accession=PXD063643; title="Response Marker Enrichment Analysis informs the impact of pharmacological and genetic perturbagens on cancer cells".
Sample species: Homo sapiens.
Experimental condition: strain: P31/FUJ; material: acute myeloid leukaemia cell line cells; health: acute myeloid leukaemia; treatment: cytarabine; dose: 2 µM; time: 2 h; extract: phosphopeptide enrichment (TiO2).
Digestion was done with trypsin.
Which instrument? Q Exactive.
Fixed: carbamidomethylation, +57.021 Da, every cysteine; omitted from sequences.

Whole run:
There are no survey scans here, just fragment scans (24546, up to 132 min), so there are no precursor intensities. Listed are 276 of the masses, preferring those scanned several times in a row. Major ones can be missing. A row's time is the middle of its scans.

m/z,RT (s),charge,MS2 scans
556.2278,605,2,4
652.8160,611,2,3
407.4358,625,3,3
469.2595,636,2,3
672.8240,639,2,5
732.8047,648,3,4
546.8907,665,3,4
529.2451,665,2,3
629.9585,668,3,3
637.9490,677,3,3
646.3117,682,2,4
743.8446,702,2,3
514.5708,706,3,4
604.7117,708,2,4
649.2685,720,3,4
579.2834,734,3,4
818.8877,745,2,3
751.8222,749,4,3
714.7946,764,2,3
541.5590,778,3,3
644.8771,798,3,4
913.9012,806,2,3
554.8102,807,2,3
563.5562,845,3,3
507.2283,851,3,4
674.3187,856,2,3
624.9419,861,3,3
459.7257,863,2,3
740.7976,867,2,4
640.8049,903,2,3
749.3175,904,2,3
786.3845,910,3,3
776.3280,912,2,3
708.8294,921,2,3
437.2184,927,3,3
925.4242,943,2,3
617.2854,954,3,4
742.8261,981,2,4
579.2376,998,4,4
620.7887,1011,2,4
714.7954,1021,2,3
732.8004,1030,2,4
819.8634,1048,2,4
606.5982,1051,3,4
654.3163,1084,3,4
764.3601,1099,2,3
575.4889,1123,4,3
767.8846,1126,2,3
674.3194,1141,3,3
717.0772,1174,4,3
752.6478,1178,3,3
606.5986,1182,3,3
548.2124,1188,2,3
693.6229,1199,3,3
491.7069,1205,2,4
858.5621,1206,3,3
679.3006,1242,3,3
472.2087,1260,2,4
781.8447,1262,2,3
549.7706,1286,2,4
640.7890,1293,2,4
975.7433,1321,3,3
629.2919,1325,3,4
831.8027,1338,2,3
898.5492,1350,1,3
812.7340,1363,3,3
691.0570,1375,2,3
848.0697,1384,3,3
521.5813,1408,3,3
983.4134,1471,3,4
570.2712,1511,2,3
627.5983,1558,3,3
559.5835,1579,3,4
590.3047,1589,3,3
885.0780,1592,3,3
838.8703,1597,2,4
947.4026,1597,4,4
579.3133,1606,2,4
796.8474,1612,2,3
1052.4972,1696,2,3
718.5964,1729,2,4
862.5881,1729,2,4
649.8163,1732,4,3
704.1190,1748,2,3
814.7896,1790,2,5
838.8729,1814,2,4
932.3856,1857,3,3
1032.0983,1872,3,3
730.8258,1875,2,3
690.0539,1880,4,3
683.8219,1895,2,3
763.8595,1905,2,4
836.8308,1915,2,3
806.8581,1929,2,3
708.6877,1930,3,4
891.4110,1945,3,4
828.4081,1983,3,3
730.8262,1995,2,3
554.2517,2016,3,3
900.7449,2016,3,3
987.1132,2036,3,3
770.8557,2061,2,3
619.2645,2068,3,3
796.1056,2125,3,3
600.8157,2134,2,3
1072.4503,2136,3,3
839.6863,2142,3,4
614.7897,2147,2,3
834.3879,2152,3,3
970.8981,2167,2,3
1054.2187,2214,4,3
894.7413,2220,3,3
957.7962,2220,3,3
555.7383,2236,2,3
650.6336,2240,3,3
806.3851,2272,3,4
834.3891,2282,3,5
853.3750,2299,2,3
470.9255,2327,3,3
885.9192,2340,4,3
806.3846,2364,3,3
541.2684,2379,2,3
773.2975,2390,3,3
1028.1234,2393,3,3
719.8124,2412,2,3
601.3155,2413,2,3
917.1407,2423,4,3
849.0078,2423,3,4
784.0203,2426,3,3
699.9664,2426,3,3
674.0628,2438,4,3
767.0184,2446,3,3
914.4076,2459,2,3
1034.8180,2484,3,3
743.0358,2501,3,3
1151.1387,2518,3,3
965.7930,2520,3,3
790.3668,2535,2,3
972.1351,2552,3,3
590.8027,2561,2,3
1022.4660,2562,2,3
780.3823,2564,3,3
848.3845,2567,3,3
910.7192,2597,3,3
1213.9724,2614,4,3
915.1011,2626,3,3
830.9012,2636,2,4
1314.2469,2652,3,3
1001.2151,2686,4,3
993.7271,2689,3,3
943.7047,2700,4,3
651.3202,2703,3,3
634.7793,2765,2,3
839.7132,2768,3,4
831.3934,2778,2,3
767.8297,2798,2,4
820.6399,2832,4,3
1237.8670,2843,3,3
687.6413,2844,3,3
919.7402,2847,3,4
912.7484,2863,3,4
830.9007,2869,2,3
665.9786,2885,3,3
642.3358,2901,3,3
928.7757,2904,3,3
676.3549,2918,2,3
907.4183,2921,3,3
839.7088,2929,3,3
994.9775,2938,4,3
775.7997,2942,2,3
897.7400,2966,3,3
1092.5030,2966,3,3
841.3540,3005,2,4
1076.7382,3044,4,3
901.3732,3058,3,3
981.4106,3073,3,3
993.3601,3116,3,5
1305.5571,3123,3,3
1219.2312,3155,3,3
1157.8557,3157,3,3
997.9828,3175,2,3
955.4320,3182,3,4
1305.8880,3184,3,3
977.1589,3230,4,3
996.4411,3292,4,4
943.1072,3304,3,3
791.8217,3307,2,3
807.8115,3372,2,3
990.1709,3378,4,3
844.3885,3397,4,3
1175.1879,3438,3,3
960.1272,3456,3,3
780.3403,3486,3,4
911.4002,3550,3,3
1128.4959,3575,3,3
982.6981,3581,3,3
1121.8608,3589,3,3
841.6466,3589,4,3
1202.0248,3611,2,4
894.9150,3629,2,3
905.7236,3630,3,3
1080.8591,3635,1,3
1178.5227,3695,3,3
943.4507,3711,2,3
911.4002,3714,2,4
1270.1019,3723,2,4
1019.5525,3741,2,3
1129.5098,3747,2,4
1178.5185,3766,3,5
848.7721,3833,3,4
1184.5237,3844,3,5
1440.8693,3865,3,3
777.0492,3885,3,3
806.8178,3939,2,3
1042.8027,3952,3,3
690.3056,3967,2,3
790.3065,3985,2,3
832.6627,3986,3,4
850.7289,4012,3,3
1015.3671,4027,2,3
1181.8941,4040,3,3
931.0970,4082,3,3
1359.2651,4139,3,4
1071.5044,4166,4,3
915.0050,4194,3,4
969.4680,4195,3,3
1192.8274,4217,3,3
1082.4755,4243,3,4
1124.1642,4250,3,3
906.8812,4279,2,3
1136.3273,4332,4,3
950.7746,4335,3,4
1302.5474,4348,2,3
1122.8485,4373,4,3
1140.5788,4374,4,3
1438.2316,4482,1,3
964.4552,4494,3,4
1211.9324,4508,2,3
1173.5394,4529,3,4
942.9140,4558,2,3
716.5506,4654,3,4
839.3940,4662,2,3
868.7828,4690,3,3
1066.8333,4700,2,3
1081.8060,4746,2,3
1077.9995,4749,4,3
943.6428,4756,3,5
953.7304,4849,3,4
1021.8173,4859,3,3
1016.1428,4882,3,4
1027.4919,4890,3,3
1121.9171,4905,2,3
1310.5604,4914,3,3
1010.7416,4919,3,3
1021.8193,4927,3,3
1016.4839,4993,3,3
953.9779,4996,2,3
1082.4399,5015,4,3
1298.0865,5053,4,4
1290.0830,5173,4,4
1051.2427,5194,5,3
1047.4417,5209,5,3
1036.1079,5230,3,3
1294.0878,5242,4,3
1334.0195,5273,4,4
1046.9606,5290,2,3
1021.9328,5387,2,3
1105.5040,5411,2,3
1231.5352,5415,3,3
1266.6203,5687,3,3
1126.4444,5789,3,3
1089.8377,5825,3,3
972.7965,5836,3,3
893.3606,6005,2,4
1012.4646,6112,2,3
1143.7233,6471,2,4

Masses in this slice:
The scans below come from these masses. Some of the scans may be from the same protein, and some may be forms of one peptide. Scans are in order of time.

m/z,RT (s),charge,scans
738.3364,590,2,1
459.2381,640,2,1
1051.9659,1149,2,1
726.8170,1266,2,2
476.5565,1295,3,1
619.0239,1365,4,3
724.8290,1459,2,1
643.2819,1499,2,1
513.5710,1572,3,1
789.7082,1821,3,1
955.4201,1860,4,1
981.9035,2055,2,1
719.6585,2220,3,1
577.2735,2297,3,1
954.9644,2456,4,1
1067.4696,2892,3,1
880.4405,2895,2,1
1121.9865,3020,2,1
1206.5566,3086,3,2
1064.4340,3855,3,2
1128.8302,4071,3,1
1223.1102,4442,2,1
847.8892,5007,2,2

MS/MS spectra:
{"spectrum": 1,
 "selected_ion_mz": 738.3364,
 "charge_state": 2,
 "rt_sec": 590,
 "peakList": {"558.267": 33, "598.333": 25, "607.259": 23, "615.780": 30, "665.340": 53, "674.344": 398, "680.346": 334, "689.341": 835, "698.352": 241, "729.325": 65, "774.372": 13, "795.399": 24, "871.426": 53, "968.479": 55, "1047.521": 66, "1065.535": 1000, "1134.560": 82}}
Peak labels: y8 at 774.372; y9 at 871.426; y10 at 968.479; y11 at 1065.535; y11-H2O at 1047.521; y12-H3PO4 at 1134.560; parent-H3PO4 2+ at 689.341; parent-H2O 2+ at 729.325
Sequence: RSS[Phospho]PPPPPSGSSSR
Confidence in the match: high, 85%
Not ruled out: other [very low, 15%]

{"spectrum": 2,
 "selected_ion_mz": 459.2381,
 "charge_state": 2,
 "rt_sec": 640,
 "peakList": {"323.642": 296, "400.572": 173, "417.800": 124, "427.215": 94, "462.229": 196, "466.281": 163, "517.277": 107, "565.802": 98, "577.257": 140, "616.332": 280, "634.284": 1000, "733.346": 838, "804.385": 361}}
Peak labels: y4 at 462.229; y5 at 577.257; y6 at 634.284; y7 at 733.346; y8 at 804.385
Sequence: LAVGDNNSK
Confidence in the match: very high, 99%

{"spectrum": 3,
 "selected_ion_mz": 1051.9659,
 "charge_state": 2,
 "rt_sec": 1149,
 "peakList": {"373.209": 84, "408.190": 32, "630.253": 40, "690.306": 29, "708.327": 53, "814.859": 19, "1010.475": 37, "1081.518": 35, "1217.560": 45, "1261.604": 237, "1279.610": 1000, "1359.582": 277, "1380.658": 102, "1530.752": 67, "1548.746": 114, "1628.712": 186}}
Peak labels: y10 at 1010.475; y11 at 1081.518; y13 at 1279.610; y14 at 1380.658; y16 at 1548.746; y13-H2O at 1261.604
Sequence: SNVSS[Phospho]PATPTASSSSSTTPTR
Confidence in the match: low, 40%
Not ruled out: SNVSSPAT[Phospho]PTASSSSSTTPTR [very low, 15%]; S[Phospho]NVSSPATPTASSSSSTTPTR [very low, 15%]; SNVS[Phospho]SPATPTASSSSSTTPTR [very low, 10%]; other [very low, 20%]
The doubt is over which residue is modified.

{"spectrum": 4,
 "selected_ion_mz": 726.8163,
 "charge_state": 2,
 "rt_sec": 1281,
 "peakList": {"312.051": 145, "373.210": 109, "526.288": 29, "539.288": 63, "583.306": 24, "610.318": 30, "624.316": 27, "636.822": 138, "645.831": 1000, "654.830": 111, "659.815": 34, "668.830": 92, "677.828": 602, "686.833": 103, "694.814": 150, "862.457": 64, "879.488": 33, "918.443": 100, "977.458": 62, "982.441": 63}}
Peak labels: no ion series assigned
Sequence: not identified

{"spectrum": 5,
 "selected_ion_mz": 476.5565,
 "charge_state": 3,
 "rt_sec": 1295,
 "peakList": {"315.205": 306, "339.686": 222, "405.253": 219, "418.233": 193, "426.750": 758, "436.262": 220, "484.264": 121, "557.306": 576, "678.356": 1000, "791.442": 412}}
Peak labels: y3 at 315.205; y6 at 678.356; y6 2+ at 339.686; y7 at 791.442; y11-H3PO4 2+ at 557.306
Sequence: SEGS[Phospho]PVLPHEPAK
Confidence in the match: high, 90%

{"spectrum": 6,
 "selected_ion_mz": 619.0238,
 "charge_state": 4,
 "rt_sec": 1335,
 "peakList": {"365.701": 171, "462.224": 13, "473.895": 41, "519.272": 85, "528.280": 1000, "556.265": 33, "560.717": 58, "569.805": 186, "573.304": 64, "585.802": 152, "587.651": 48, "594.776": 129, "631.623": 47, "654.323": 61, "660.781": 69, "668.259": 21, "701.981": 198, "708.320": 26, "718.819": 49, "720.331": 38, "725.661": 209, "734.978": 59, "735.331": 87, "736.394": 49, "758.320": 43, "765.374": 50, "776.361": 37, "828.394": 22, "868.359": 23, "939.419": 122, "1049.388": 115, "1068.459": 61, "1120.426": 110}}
Peak labels: y6 2+ at 365.701; y9 2+ at 528.280; y10 2+ at 585.802; y11 2+ at 654.323; y13 2+ at 776.361; y7-NH3 at 828.394; y9-H2O 2+ at 519.272; b9-H3PO4 at 939.419; b10-H3PO4 at 1068.459; b12-H3PO4 2+ at 660.781
Sequence: S[Phospho]LAPDRSDDEHDPLDNTSRPR
Confidence in the match: moderate, 65%
Not ruled out: SLAPDRS[Phospho]DDEHDPLDNTSRPR [very low, 25%]
The doubt is over which residue is modified.

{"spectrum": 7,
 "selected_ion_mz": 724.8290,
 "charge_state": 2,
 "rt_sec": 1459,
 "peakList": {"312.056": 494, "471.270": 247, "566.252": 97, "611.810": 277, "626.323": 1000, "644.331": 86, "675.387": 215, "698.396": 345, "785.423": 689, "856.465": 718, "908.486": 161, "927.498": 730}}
Peak labels: y4 at 471.270; y7 at 698.396; y8 at 785.423; y9 at 856.465; y10 at 927.498; y13-H3PO4 2+ at 611.810; b7-H3PO4 at 566.252
Sequence: GAS[Phospho]PEAASGGLPQAR
Confidence in the match: high, 90%

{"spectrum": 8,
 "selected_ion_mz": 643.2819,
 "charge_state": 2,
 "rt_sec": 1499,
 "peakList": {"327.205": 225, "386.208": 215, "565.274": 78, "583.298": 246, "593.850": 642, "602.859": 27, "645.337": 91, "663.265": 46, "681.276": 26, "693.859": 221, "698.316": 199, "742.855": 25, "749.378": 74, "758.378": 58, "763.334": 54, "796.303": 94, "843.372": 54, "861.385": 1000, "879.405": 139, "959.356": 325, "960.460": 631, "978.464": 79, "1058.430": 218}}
Peak labels: y3 at 386.208; y5 at 681.276; y6 at 796.303; y7 at 959.356; y8 at 1058.430; b3 at 327.205; y5-H3PO4 at 583.298; y5-H2O at 663.265; y6-H3PO4 at 698.316; y7-H3PO4 at 861.385; y8-H3PO4 at 960.460
Sequence: NLVYDQS[Phospho]PNR
Confidence in the match: very high, 99%

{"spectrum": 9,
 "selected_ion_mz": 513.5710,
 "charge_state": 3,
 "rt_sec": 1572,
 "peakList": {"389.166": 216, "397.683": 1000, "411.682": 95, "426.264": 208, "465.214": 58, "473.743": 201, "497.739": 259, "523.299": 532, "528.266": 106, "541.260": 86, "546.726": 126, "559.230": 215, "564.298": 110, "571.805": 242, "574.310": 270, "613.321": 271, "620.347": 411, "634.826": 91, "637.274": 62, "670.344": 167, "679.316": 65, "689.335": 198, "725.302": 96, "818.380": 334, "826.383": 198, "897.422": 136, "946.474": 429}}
Peak labels: y4 at 574.310; y5 at 689.335; y6 at 818.380; y7 at 946.474; y7 2+ at 473.743; y9 2+ at 571.805; y10-H3PO4 2+ at 613.321; y11-H3PO4 2+ at 670.344
Sequence: TNT[Phospho]PVKEDWNVR
Confidence in the match: very high, 99%

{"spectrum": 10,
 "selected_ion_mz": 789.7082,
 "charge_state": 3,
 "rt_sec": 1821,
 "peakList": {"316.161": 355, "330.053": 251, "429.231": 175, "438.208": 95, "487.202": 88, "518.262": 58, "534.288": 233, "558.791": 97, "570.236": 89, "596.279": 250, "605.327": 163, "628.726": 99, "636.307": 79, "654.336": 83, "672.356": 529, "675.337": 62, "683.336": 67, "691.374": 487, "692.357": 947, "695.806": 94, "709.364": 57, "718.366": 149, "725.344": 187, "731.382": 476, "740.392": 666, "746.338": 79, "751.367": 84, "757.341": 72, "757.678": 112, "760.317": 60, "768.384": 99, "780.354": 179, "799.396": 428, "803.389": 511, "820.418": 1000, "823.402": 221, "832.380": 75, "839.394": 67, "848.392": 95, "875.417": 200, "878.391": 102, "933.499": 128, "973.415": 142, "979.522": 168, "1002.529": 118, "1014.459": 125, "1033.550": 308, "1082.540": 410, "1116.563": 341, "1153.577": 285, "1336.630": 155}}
Peak labels: y5 at 534.288; y6 at 605.327; y7 at 692.357; y8 at 820.418; y9 at 933.499; y16 2+ at 848.392; b4 at 429.231; b6 at 672.356; b10 at 1082.540; b11 at 1153.577; y7-NH3 at 675.337; y8-NH3 at 803.389; y10-H3PO4 at 1002.529; y11-H3PO4 at 1116.563; y11-H3PO4 2+ at 558.791; y16-H3PO4 2+ at 799.396; b13-H3PO4 at 1336.630
Sequence: SDILKDPPSEANS[Phospho]IQSANATTK
Confidence in the match: high, 90%

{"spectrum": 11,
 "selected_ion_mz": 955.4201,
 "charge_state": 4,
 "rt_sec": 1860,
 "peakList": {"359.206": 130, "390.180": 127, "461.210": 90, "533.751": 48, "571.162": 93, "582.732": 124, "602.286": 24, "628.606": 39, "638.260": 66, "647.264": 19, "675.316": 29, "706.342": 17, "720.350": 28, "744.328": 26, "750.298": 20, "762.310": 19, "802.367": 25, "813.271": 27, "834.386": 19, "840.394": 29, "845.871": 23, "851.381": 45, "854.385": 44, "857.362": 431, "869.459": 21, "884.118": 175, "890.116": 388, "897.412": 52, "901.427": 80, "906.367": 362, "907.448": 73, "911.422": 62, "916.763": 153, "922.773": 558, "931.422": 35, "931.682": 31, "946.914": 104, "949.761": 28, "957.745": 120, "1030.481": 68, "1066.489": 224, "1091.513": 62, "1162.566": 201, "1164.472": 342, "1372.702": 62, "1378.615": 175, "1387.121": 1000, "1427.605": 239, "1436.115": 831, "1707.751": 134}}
Peak labels: y3 at 359.206; y6 at 750.298; y10 at 1164.472; y10 2+ at 582.732; y11 2+ at 647.264; y13 2+ at 762.310; y26 2+ at 1436.115; y26 3+ at 957.745; b3 at 390.180; b4 at 461.210; b16 2+ at 834.386; y8-H3PO4 at 840.394; y10-H3PO4 at 1066.489; y10-H3PO4 2+ at 533.751; y11-H2O 2+ at 638.260; y26-H3PO4 2+ at 1387.121; y26-NH3 2+ at 1427.605; b7-H2O at 744.328; b9-NH3 at 931.422; b18-NH3 2+ at 911.422
Sequence: NFQAATESVPNSGNIHNGSLEQTEEPETSSHS[Phospho]PSR
Confidence in the match: moderate, 65%
Not ruled out: NFQAATESVPNSGNIHNGSLEQTEEPETSS[Phospho]HSPSR [very low, 20%]; other [very low, 15%]
The doubt is over which residue is modified.

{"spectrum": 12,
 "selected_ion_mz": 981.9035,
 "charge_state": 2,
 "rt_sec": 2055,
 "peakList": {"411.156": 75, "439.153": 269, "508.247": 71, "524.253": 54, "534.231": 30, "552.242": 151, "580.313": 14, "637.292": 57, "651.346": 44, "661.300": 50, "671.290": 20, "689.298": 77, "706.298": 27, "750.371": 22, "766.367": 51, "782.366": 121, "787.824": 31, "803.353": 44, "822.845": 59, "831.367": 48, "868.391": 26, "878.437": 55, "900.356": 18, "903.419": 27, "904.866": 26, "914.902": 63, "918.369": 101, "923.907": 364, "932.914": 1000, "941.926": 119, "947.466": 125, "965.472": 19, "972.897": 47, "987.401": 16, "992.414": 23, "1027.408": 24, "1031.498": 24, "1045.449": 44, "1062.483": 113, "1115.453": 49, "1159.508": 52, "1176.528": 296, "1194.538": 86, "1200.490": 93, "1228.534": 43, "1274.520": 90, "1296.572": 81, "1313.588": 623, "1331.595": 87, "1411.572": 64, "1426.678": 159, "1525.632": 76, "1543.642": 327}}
Peak labels: y4 at 508.247; y5 at 637.292; y6 at 750.371; y7 at 878.437; y8 at 1045.449; y10 at 1274.520; y11 at 1411.572; y11 2+ at 706.298; y13 2+ at 831.367; b4 at 439.153; b5 at 552.242; b6 at 689.298; b7 at 803.353; b8 at 918.369; y8-H3PO4 at 947.466; y8-H2O at 1027.408; y9-H3PO4 at 1062.483; y10-H3PO4 at 1176.528; y11-H3PO4 at 1313.588; y12-H3PO4 at 1426.678; y13-H3PO4 2+ at 782.366; y13-NH3 2+ at 822.845; y15-H3PO4 2+ at 868.391; b5-H2O at 534.231; b6-H2O at 671.290; b8-H2O at 900.356; b9-H3PO4 at 987.401; b10-H3PO4 at 1115.453; b11-H3PO4 at 1228.534; b14-H3PO4 at 1543.642; parent-H3PO4 2+ at 932.914; parent-H2O 2+ at 972.897
Sequence: [Acetyl]-SGDHLHNDS[Phospho]QIEADFR
Confidence in the match: very high, 99%

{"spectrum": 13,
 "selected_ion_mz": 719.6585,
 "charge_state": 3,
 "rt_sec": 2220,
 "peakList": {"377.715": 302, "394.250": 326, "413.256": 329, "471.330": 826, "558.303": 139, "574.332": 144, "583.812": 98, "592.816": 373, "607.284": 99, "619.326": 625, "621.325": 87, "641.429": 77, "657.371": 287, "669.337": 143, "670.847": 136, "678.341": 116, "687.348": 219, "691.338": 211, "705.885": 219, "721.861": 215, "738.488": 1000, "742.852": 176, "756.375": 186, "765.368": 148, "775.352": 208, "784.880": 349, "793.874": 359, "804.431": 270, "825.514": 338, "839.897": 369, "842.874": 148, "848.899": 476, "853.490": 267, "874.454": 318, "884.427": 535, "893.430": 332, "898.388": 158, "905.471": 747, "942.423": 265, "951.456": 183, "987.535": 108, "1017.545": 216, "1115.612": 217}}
Peak labels: y5 at 574.332; y7 at 874.454; y8 at 987.535; y11 2+ at 687.348; y14 2+ at 842.874; y16 2+ at 942.423; y11-H2O 2+ at 678.341; y12-H2O 2+ at 721.861; y13-H3PO4 2+ at 765.368; y14-H3PO4 2+ at 793.874; y15-NH3 2+ at 898.388; y16-H3PO4 2+ at 893.430
Sequence: SWAQGS[Phospho]SEQELHYASLQR
Confidence in the match: high, 85%
Not ruled out: other [very low, 15%]

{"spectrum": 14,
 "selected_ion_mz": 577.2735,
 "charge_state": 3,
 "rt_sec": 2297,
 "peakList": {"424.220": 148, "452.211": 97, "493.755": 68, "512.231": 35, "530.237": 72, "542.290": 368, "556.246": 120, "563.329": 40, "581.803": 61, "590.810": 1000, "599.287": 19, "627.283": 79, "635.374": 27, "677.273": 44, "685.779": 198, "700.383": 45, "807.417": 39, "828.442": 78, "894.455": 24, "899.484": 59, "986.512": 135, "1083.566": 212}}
Peak labels: y4 at 563.329; y5 at 700.383; y7 at 828.442; y8 at 899.484; y9 at 986.512; y9 2+ at 493.755; y10 at 1083.566; y10 2+ at 542.290; y11 2+ at 590.810; y11-H2O 2+ at 581.803; b5-H3PO4 at 452.211; b13-H3PO4 2+ at 599.287
Sequence: DS[Phospho]PGIPPSAGAHQLFR
Confidence in the match: very high, 99%

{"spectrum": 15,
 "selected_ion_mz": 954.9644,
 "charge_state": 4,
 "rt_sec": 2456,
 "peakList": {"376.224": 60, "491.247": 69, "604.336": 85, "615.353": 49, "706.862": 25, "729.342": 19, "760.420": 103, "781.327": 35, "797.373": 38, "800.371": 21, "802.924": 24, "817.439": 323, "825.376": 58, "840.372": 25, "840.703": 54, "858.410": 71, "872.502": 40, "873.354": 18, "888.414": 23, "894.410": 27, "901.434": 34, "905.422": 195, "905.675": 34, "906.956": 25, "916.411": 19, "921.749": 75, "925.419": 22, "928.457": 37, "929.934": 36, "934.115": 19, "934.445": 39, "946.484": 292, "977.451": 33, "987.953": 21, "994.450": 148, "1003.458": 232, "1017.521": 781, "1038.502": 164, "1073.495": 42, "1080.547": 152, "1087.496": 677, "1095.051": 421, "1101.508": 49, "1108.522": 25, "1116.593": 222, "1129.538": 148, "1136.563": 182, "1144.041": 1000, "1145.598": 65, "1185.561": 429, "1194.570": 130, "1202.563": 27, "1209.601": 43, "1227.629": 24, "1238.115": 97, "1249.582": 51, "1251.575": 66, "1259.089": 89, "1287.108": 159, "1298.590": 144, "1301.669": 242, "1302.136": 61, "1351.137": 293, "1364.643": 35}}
Peak labels: y4 at 376.224; y5 at 491.247; y6 at 604.336; y8 at 760.420; y9 at 817.439; y10 at 946.484; y11 at 1017.521; y12 at 1116.593; y14 at 1301.669; b9 at 800.371; b12 at 1073.495; b16 2+ at 825.376; b20 2+ at 1003.458; b22 2+ at 1087.496; b23 2+ at 1144.041; b24 2+ at 1194.570; b26 2+ at 1287.108; b26 3+ at 858.410; b27 2+ at 1351.137; b28 3+ at 934.115; y13-NH3 at 1227.629; y15-NH3 2+ at 706.862; b14-H3PO4 at 1298.590; b20-H2O 2+ at 994.450; b22-H3PO4 2+ at 1038.502; b23-H3PO4 2+ at 1095.051; b24-H2O 2+ at 1185.561; b25-H3PO4 2+ at 1209.601; b25-H2O 2+ at 1249.582; b26-H3PO4 2+ at 1238.115; b27-H3PO4 2+ at 1302.136; b28 3+ isotope at 934.445
Sequence: SLDGAAAVDSADRS[Phospho]PRPTSAPAITQGQVAEGGVLDASAK
Confidence in the match: moderate, 65%
Not ruled out: SLDGAAAVDS[Phospho]ADRSPRPTSAPAITQGQVAEGGVLDASAK [very low, 15%]; SLDGAAAVDSADRSPRPTS[Phospho]APAITQGQVAEGGVLDASAK [very low, 5%]; other [very low, 15%]
The doubt is over which residue is modified.

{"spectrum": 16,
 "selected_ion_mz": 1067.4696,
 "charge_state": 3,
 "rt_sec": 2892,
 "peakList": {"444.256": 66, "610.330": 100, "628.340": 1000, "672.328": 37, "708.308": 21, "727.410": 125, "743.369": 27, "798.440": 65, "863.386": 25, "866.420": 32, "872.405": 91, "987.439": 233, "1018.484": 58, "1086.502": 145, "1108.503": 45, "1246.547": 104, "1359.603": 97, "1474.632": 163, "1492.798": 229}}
Peak labels: y4 at 444.256; y6 at 628.340; y7 at 727.410; y8 at 798.440; b6 at 672.328; b7 at 743.369; b8 at 872.405; b9 at 987.439; b10 at 1086.502; b11 at 1246.547; b12 at 1359.603; b13 at 1474.632; y6-H2O at 610.330
Sequence: GREETVAEDVCIDLTCDS[Phospho]GSQAVPSPATR
Confidence in the match: low, 40%
Not ruled out: GREETVAEDVCIDLTCDSGS[Phospho]QAVPSPATR [very low, 30%]; GREETVAEDVCIDLT[Phospho]CDSGSQAVPSPATR [very low, 20%]
The doubt is over which residue is modified.

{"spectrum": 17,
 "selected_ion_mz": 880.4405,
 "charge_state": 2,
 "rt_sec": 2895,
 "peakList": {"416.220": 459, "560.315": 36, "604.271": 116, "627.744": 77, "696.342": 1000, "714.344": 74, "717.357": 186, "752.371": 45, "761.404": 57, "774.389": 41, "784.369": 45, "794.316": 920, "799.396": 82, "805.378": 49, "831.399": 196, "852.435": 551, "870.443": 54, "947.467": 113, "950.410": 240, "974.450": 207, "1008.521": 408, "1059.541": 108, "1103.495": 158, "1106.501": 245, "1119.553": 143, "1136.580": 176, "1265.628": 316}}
Peak labels: no ion series assigned
Sequence: no reliable match

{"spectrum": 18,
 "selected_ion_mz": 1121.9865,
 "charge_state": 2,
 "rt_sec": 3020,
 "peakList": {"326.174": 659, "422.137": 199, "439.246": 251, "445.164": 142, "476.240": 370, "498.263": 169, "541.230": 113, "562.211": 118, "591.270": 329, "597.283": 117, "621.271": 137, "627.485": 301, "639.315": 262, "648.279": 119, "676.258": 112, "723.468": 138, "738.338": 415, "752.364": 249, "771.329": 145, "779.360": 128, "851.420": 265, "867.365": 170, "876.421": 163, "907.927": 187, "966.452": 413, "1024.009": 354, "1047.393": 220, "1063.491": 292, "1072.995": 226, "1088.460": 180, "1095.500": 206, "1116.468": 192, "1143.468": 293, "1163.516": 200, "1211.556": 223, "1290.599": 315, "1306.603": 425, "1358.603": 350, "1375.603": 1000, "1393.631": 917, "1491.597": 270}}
Peak labels: y4 at 476.240; y5 at 591.270; y6 at 738.338; y7 at 851.420; y8 at 966.452; y9 at 1095.500; y12 at 1491.597; y11-H3PO4 at 1306.603; y12-H3PO4 at 1393.631; parent-H3PO4 2+ at 1072.995; int DQSN at 445.164
Sequence: SPEPEVLST[Phospho]QEDLFDQSNK
Confidence in the match: low, 50%
Not ruled out: SPEPEVLS[Phospho]TQEDLFDQSNK [very low, 35%]
The doubt is over which residue is modified.

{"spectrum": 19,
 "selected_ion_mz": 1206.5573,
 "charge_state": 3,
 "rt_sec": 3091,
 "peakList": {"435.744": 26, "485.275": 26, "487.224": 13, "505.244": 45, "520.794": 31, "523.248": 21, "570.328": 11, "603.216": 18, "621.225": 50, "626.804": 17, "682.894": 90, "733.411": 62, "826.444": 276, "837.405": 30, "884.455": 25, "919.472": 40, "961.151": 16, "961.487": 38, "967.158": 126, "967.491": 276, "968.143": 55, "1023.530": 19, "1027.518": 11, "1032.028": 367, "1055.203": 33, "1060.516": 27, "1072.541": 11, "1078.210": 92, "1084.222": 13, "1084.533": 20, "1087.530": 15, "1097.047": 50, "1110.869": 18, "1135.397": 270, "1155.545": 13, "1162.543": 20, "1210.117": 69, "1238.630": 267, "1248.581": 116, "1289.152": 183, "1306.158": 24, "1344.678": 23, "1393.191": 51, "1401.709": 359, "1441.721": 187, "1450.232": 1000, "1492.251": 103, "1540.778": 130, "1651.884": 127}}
Peak labels: y7 2+ at 435.744; y8 2+ at 485.275; y9 2+ at 520.794; y10 2+ at 570.328; y12 2+ at 682.894; y13 2+ at 733.411; y15 at 1651.884; y15 2+ at 826.444; y17 2+ at 919.472; y19 2+ at 1032.028; y23 2+ at 1210.117; y24 2+ at 1238.630; y25 2+ at 1289.152; y27 2+ at 1401.709; y28 2+ at 1450.232; y19-NH3 2+ at 1023.530; y20-H2O 2+ at 1087.530; y26-NH3 2+ at 1344.678; y27-NH3 2+ at 1393.191; y28-NH3 2+ at 1441.721; y29-NH3 2+ at 1492.251; y30-NH3 2+ at 1540.778; b6-H3PO4 at 621.225
Sequence: T[Phospho]AS[Phospho]TPTPPQTGGGLEPQAN[Deamidated]GETPQVAVIVRPDDR
Confidence in the match: high, 90%

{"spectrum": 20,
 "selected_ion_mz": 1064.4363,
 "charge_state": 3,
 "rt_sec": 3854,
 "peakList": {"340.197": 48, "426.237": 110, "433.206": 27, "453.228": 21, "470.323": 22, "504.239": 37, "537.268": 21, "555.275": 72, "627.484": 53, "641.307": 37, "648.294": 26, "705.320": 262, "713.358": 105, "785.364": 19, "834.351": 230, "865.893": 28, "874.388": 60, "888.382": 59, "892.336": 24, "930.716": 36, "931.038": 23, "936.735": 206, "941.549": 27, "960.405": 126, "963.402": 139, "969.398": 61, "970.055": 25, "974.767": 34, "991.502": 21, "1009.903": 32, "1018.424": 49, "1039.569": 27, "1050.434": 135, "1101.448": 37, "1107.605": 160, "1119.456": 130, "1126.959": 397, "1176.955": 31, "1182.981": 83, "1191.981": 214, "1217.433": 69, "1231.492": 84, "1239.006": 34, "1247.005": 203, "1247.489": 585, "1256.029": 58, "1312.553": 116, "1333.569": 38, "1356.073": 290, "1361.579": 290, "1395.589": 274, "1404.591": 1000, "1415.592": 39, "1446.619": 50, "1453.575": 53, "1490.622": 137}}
Peak labels: y3 at 433.206; y4 at 504.239; y6 at 648.294; y7 at 705.320; y8 at 834.351; y9 at 963.402; y10 at 1050.434; y11 at 1217.433; y11-H3PO4 at 1119.456; y13-H3PO4 at 1361.579; y14-H3PO4 at 1490.622; y16-H3PO4 2+ at 874.388; y18-H3PO4 2+ at 960.405; y21-H3PO4 2+ at 1126.959; b26-H3PO4 2+ at 1395.589; int PSLQ at 426.237; int PSLQE at 555.275
Sequence: [Acetyl]-MLPSLQESMDGDEKELES[Phospho]SEEGGSAEER
Confidence in the match: high, 95%

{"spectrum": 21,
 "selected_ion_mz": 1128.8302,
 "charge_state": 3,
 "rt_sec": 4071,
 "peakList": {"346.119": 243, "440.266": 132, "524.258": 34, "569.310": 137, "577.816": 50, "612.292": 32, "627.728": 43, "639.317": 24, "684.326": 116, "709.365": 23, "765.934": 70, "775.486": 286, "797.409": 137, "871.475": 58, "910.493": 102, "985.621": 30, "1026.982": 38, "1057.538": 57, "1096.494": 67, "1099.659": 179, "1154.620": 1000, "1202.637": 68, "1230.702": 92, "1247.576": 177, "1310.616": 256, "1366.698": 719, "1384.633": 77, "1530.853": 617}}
Peak labels: y4 at 440.266; y5 at 569.310; y6 at 684.326; y7 at 797.409; y8 at 910.493; y10 at 1154.620; y10 2+ at 577.816; y12 at 1366.698; y18 2+ at 1026.982; y22 2+ at 1247.576; y24-H3PO4 2+ at 1310.616
Sequence: YLGDAFGS[Phospho]PQTDHGFETDPDPFLLDEPAPR
Confidence in the match: high, 90%

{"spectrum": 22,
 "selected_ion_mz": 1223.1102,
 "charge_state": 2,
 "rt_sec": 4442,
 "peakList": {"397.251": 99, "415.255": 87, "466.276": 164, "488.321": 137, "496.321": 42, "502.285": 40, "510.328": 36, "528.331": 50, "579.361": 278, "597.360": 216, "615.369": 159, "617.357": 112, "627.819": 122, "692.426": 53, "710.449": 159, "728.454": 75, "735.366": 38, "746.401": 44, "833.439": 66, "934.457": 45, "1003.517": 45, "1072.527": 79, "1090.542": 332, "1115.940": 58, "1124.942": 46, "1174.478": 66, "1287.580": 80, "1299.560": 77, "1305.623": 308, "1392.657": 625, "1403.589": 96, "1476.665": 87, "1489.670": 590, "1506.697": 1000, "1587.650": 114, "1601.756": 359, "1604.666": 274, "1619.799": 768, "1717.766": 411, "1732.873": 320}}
Peak labels: y4 at 488.321; y5 at 617.357; y6 at 746.401; y7 at 833.439; y12 at 1403.589; y14 at 1604.666; y15 at 1717.766; b4 at 415.255; b5 at 502.285; b6 at 615.369; b7 at 728.454; y9-H3PO4 at 1003.517; y10-H3PO4 at 1090.542; y11-NH3 at 1299.560; y12-H3PO4 at 1305.623; y13-H3PO4 at 1392.657; y14-H3PO4 at 1506.697; y14-NH3 at 1587.650; y15-H3PO4 at 1619.799; y16-H3PO4 at 1732.873; b4-H2O at 397.251; b6-H2O at 597.360; b7-H2O at 710.449
Sequence: SILTSLLLNSSQSS[Phospho]TSEETVLR
Confidence in the match: low, 50%
Not ruled out: SILTSLLLNSSQSST[Phospho]SEETVLR [very low, 20%]; SILTSLLLNSSQS[Phospho]STSEETVLR [very low, 20%]; SILTSLLLNSSQSSTS[Phospho]EETVLR [very low, 5%]
The doubt is over which residue is modified.

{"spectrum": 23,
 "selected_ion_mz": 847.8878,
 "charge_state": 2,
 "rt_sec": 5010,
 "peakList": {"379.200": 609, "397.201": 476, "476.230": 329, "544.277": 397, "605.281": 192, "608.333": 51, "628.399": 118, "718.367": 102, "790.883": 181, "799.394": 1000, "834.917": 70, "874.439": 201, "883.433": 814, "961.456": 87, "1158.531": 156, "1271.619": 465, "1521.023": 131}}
Peak labels: b5 at 605.281; b6 at 718.367; b8 at 961.456
Sequence: T[Phospho]PLGRIDQENNETK
Confidence in the match: low, 60%
Not ruled out: other [low, 40%]

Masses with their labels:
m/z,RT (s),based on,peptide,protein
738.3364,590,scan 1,RSS[Phospho]PPPPPSGSSSR,ZNF318
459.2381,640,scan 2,LAVGDNNSK,IQGAP1
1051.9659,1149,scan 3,SNVSS[Phospho]PATPTASSSSSTTPTR (only a guess),"TP53BP1, if the peptide is right"
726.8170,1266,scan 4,unknown,-
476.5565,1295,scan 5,SEGS[Phospho]PVLPHEPAK,TNIK
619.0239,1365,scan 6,S[Phospho]LAPDRSDDEHDPLDNTSRPR (site uncertain),MYO18A
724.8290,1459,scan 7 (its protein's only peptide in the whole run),GAS[Phospho]PEAASGGLPQAR,XBP1 (rests on one peptide)
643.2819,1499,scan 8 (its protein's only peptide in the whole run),NLVYDQS[Phospho]PNR,NDE1 (rests on one peptide)
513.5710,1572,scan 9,TNT[Phospho]PVKEDWNVR,GTF2I
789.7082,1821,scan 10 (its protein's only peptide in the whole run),SDILKDPPSEANS[Phospho]IQSANATTK,RYBP (rests on one peptide)
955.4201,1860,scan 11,NFQAATESVPNSGNIHNGSLEQTEEPETSSHS[Phospho]PSR (site uncertain),FAM193A
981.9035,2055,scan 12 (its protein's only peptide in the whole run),[Acetyl]-SGDHLHNDS[Phospho]QIEADFR,TOP1 (rests on one peptide)
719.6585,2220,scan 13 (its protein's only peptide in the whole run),SWAQGS[Phospho]SEQELHYASLQR,LST1 (rests on one peptide)
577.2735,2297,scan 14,DS[Phospho]PGIPPSAGAHQLFR,RPS6KA1
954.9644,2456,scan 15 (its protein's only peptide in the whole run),SLDGAAAVDSADRS[Phospho]PRPTSAPAITQGQVAEGGVLDASAK (site uncertain),EPB41 (rests on one peptide)
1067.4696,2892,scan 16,GREETVAEDVCIDLTCDS[Phospho]GSQAVPSPATR (site uncertain),TP53BP1
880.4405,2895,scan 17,unknown,-
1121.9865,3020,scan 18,SPEPEVLST[Phospho]QEDLFDQSNK (site uncertain),TP53BP1
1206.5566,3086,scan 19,T[Phospho]AS[Phospho]TPTPPQTGGGLEPQAN[Deamidated]GETPQVAVIVRPDDR,EIF4G1
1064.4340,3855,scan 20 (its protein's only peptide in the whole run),[Acetyl]-MLPSLQESMDGDEKELES[Phospho]SEEGGSAEER,C17orf75 (rests on one peptide)
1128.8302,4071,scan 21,YLGDAFGS[Phospho]PQTDHGFETDPDPFLLDEPAPR,ZNF395
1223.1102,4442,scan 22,SILTSLLLNSSQSS[Phospho]TSEETVLR (site uncertain),TRIM24
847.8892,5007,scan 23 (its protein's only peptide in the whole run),T[Phospho]PLGRIDQENNETK (uncertain),"ZNF250, if the peptide is right (rests on one peptide)"

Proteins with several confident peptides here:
- Scans 16 and 18: 2 peptides of TP53-binding protein 1 (TP53BP1, Q12888). These scans cover residues 294-312 and 606-634 of its 1972 residues. Scan 3 may belong here too.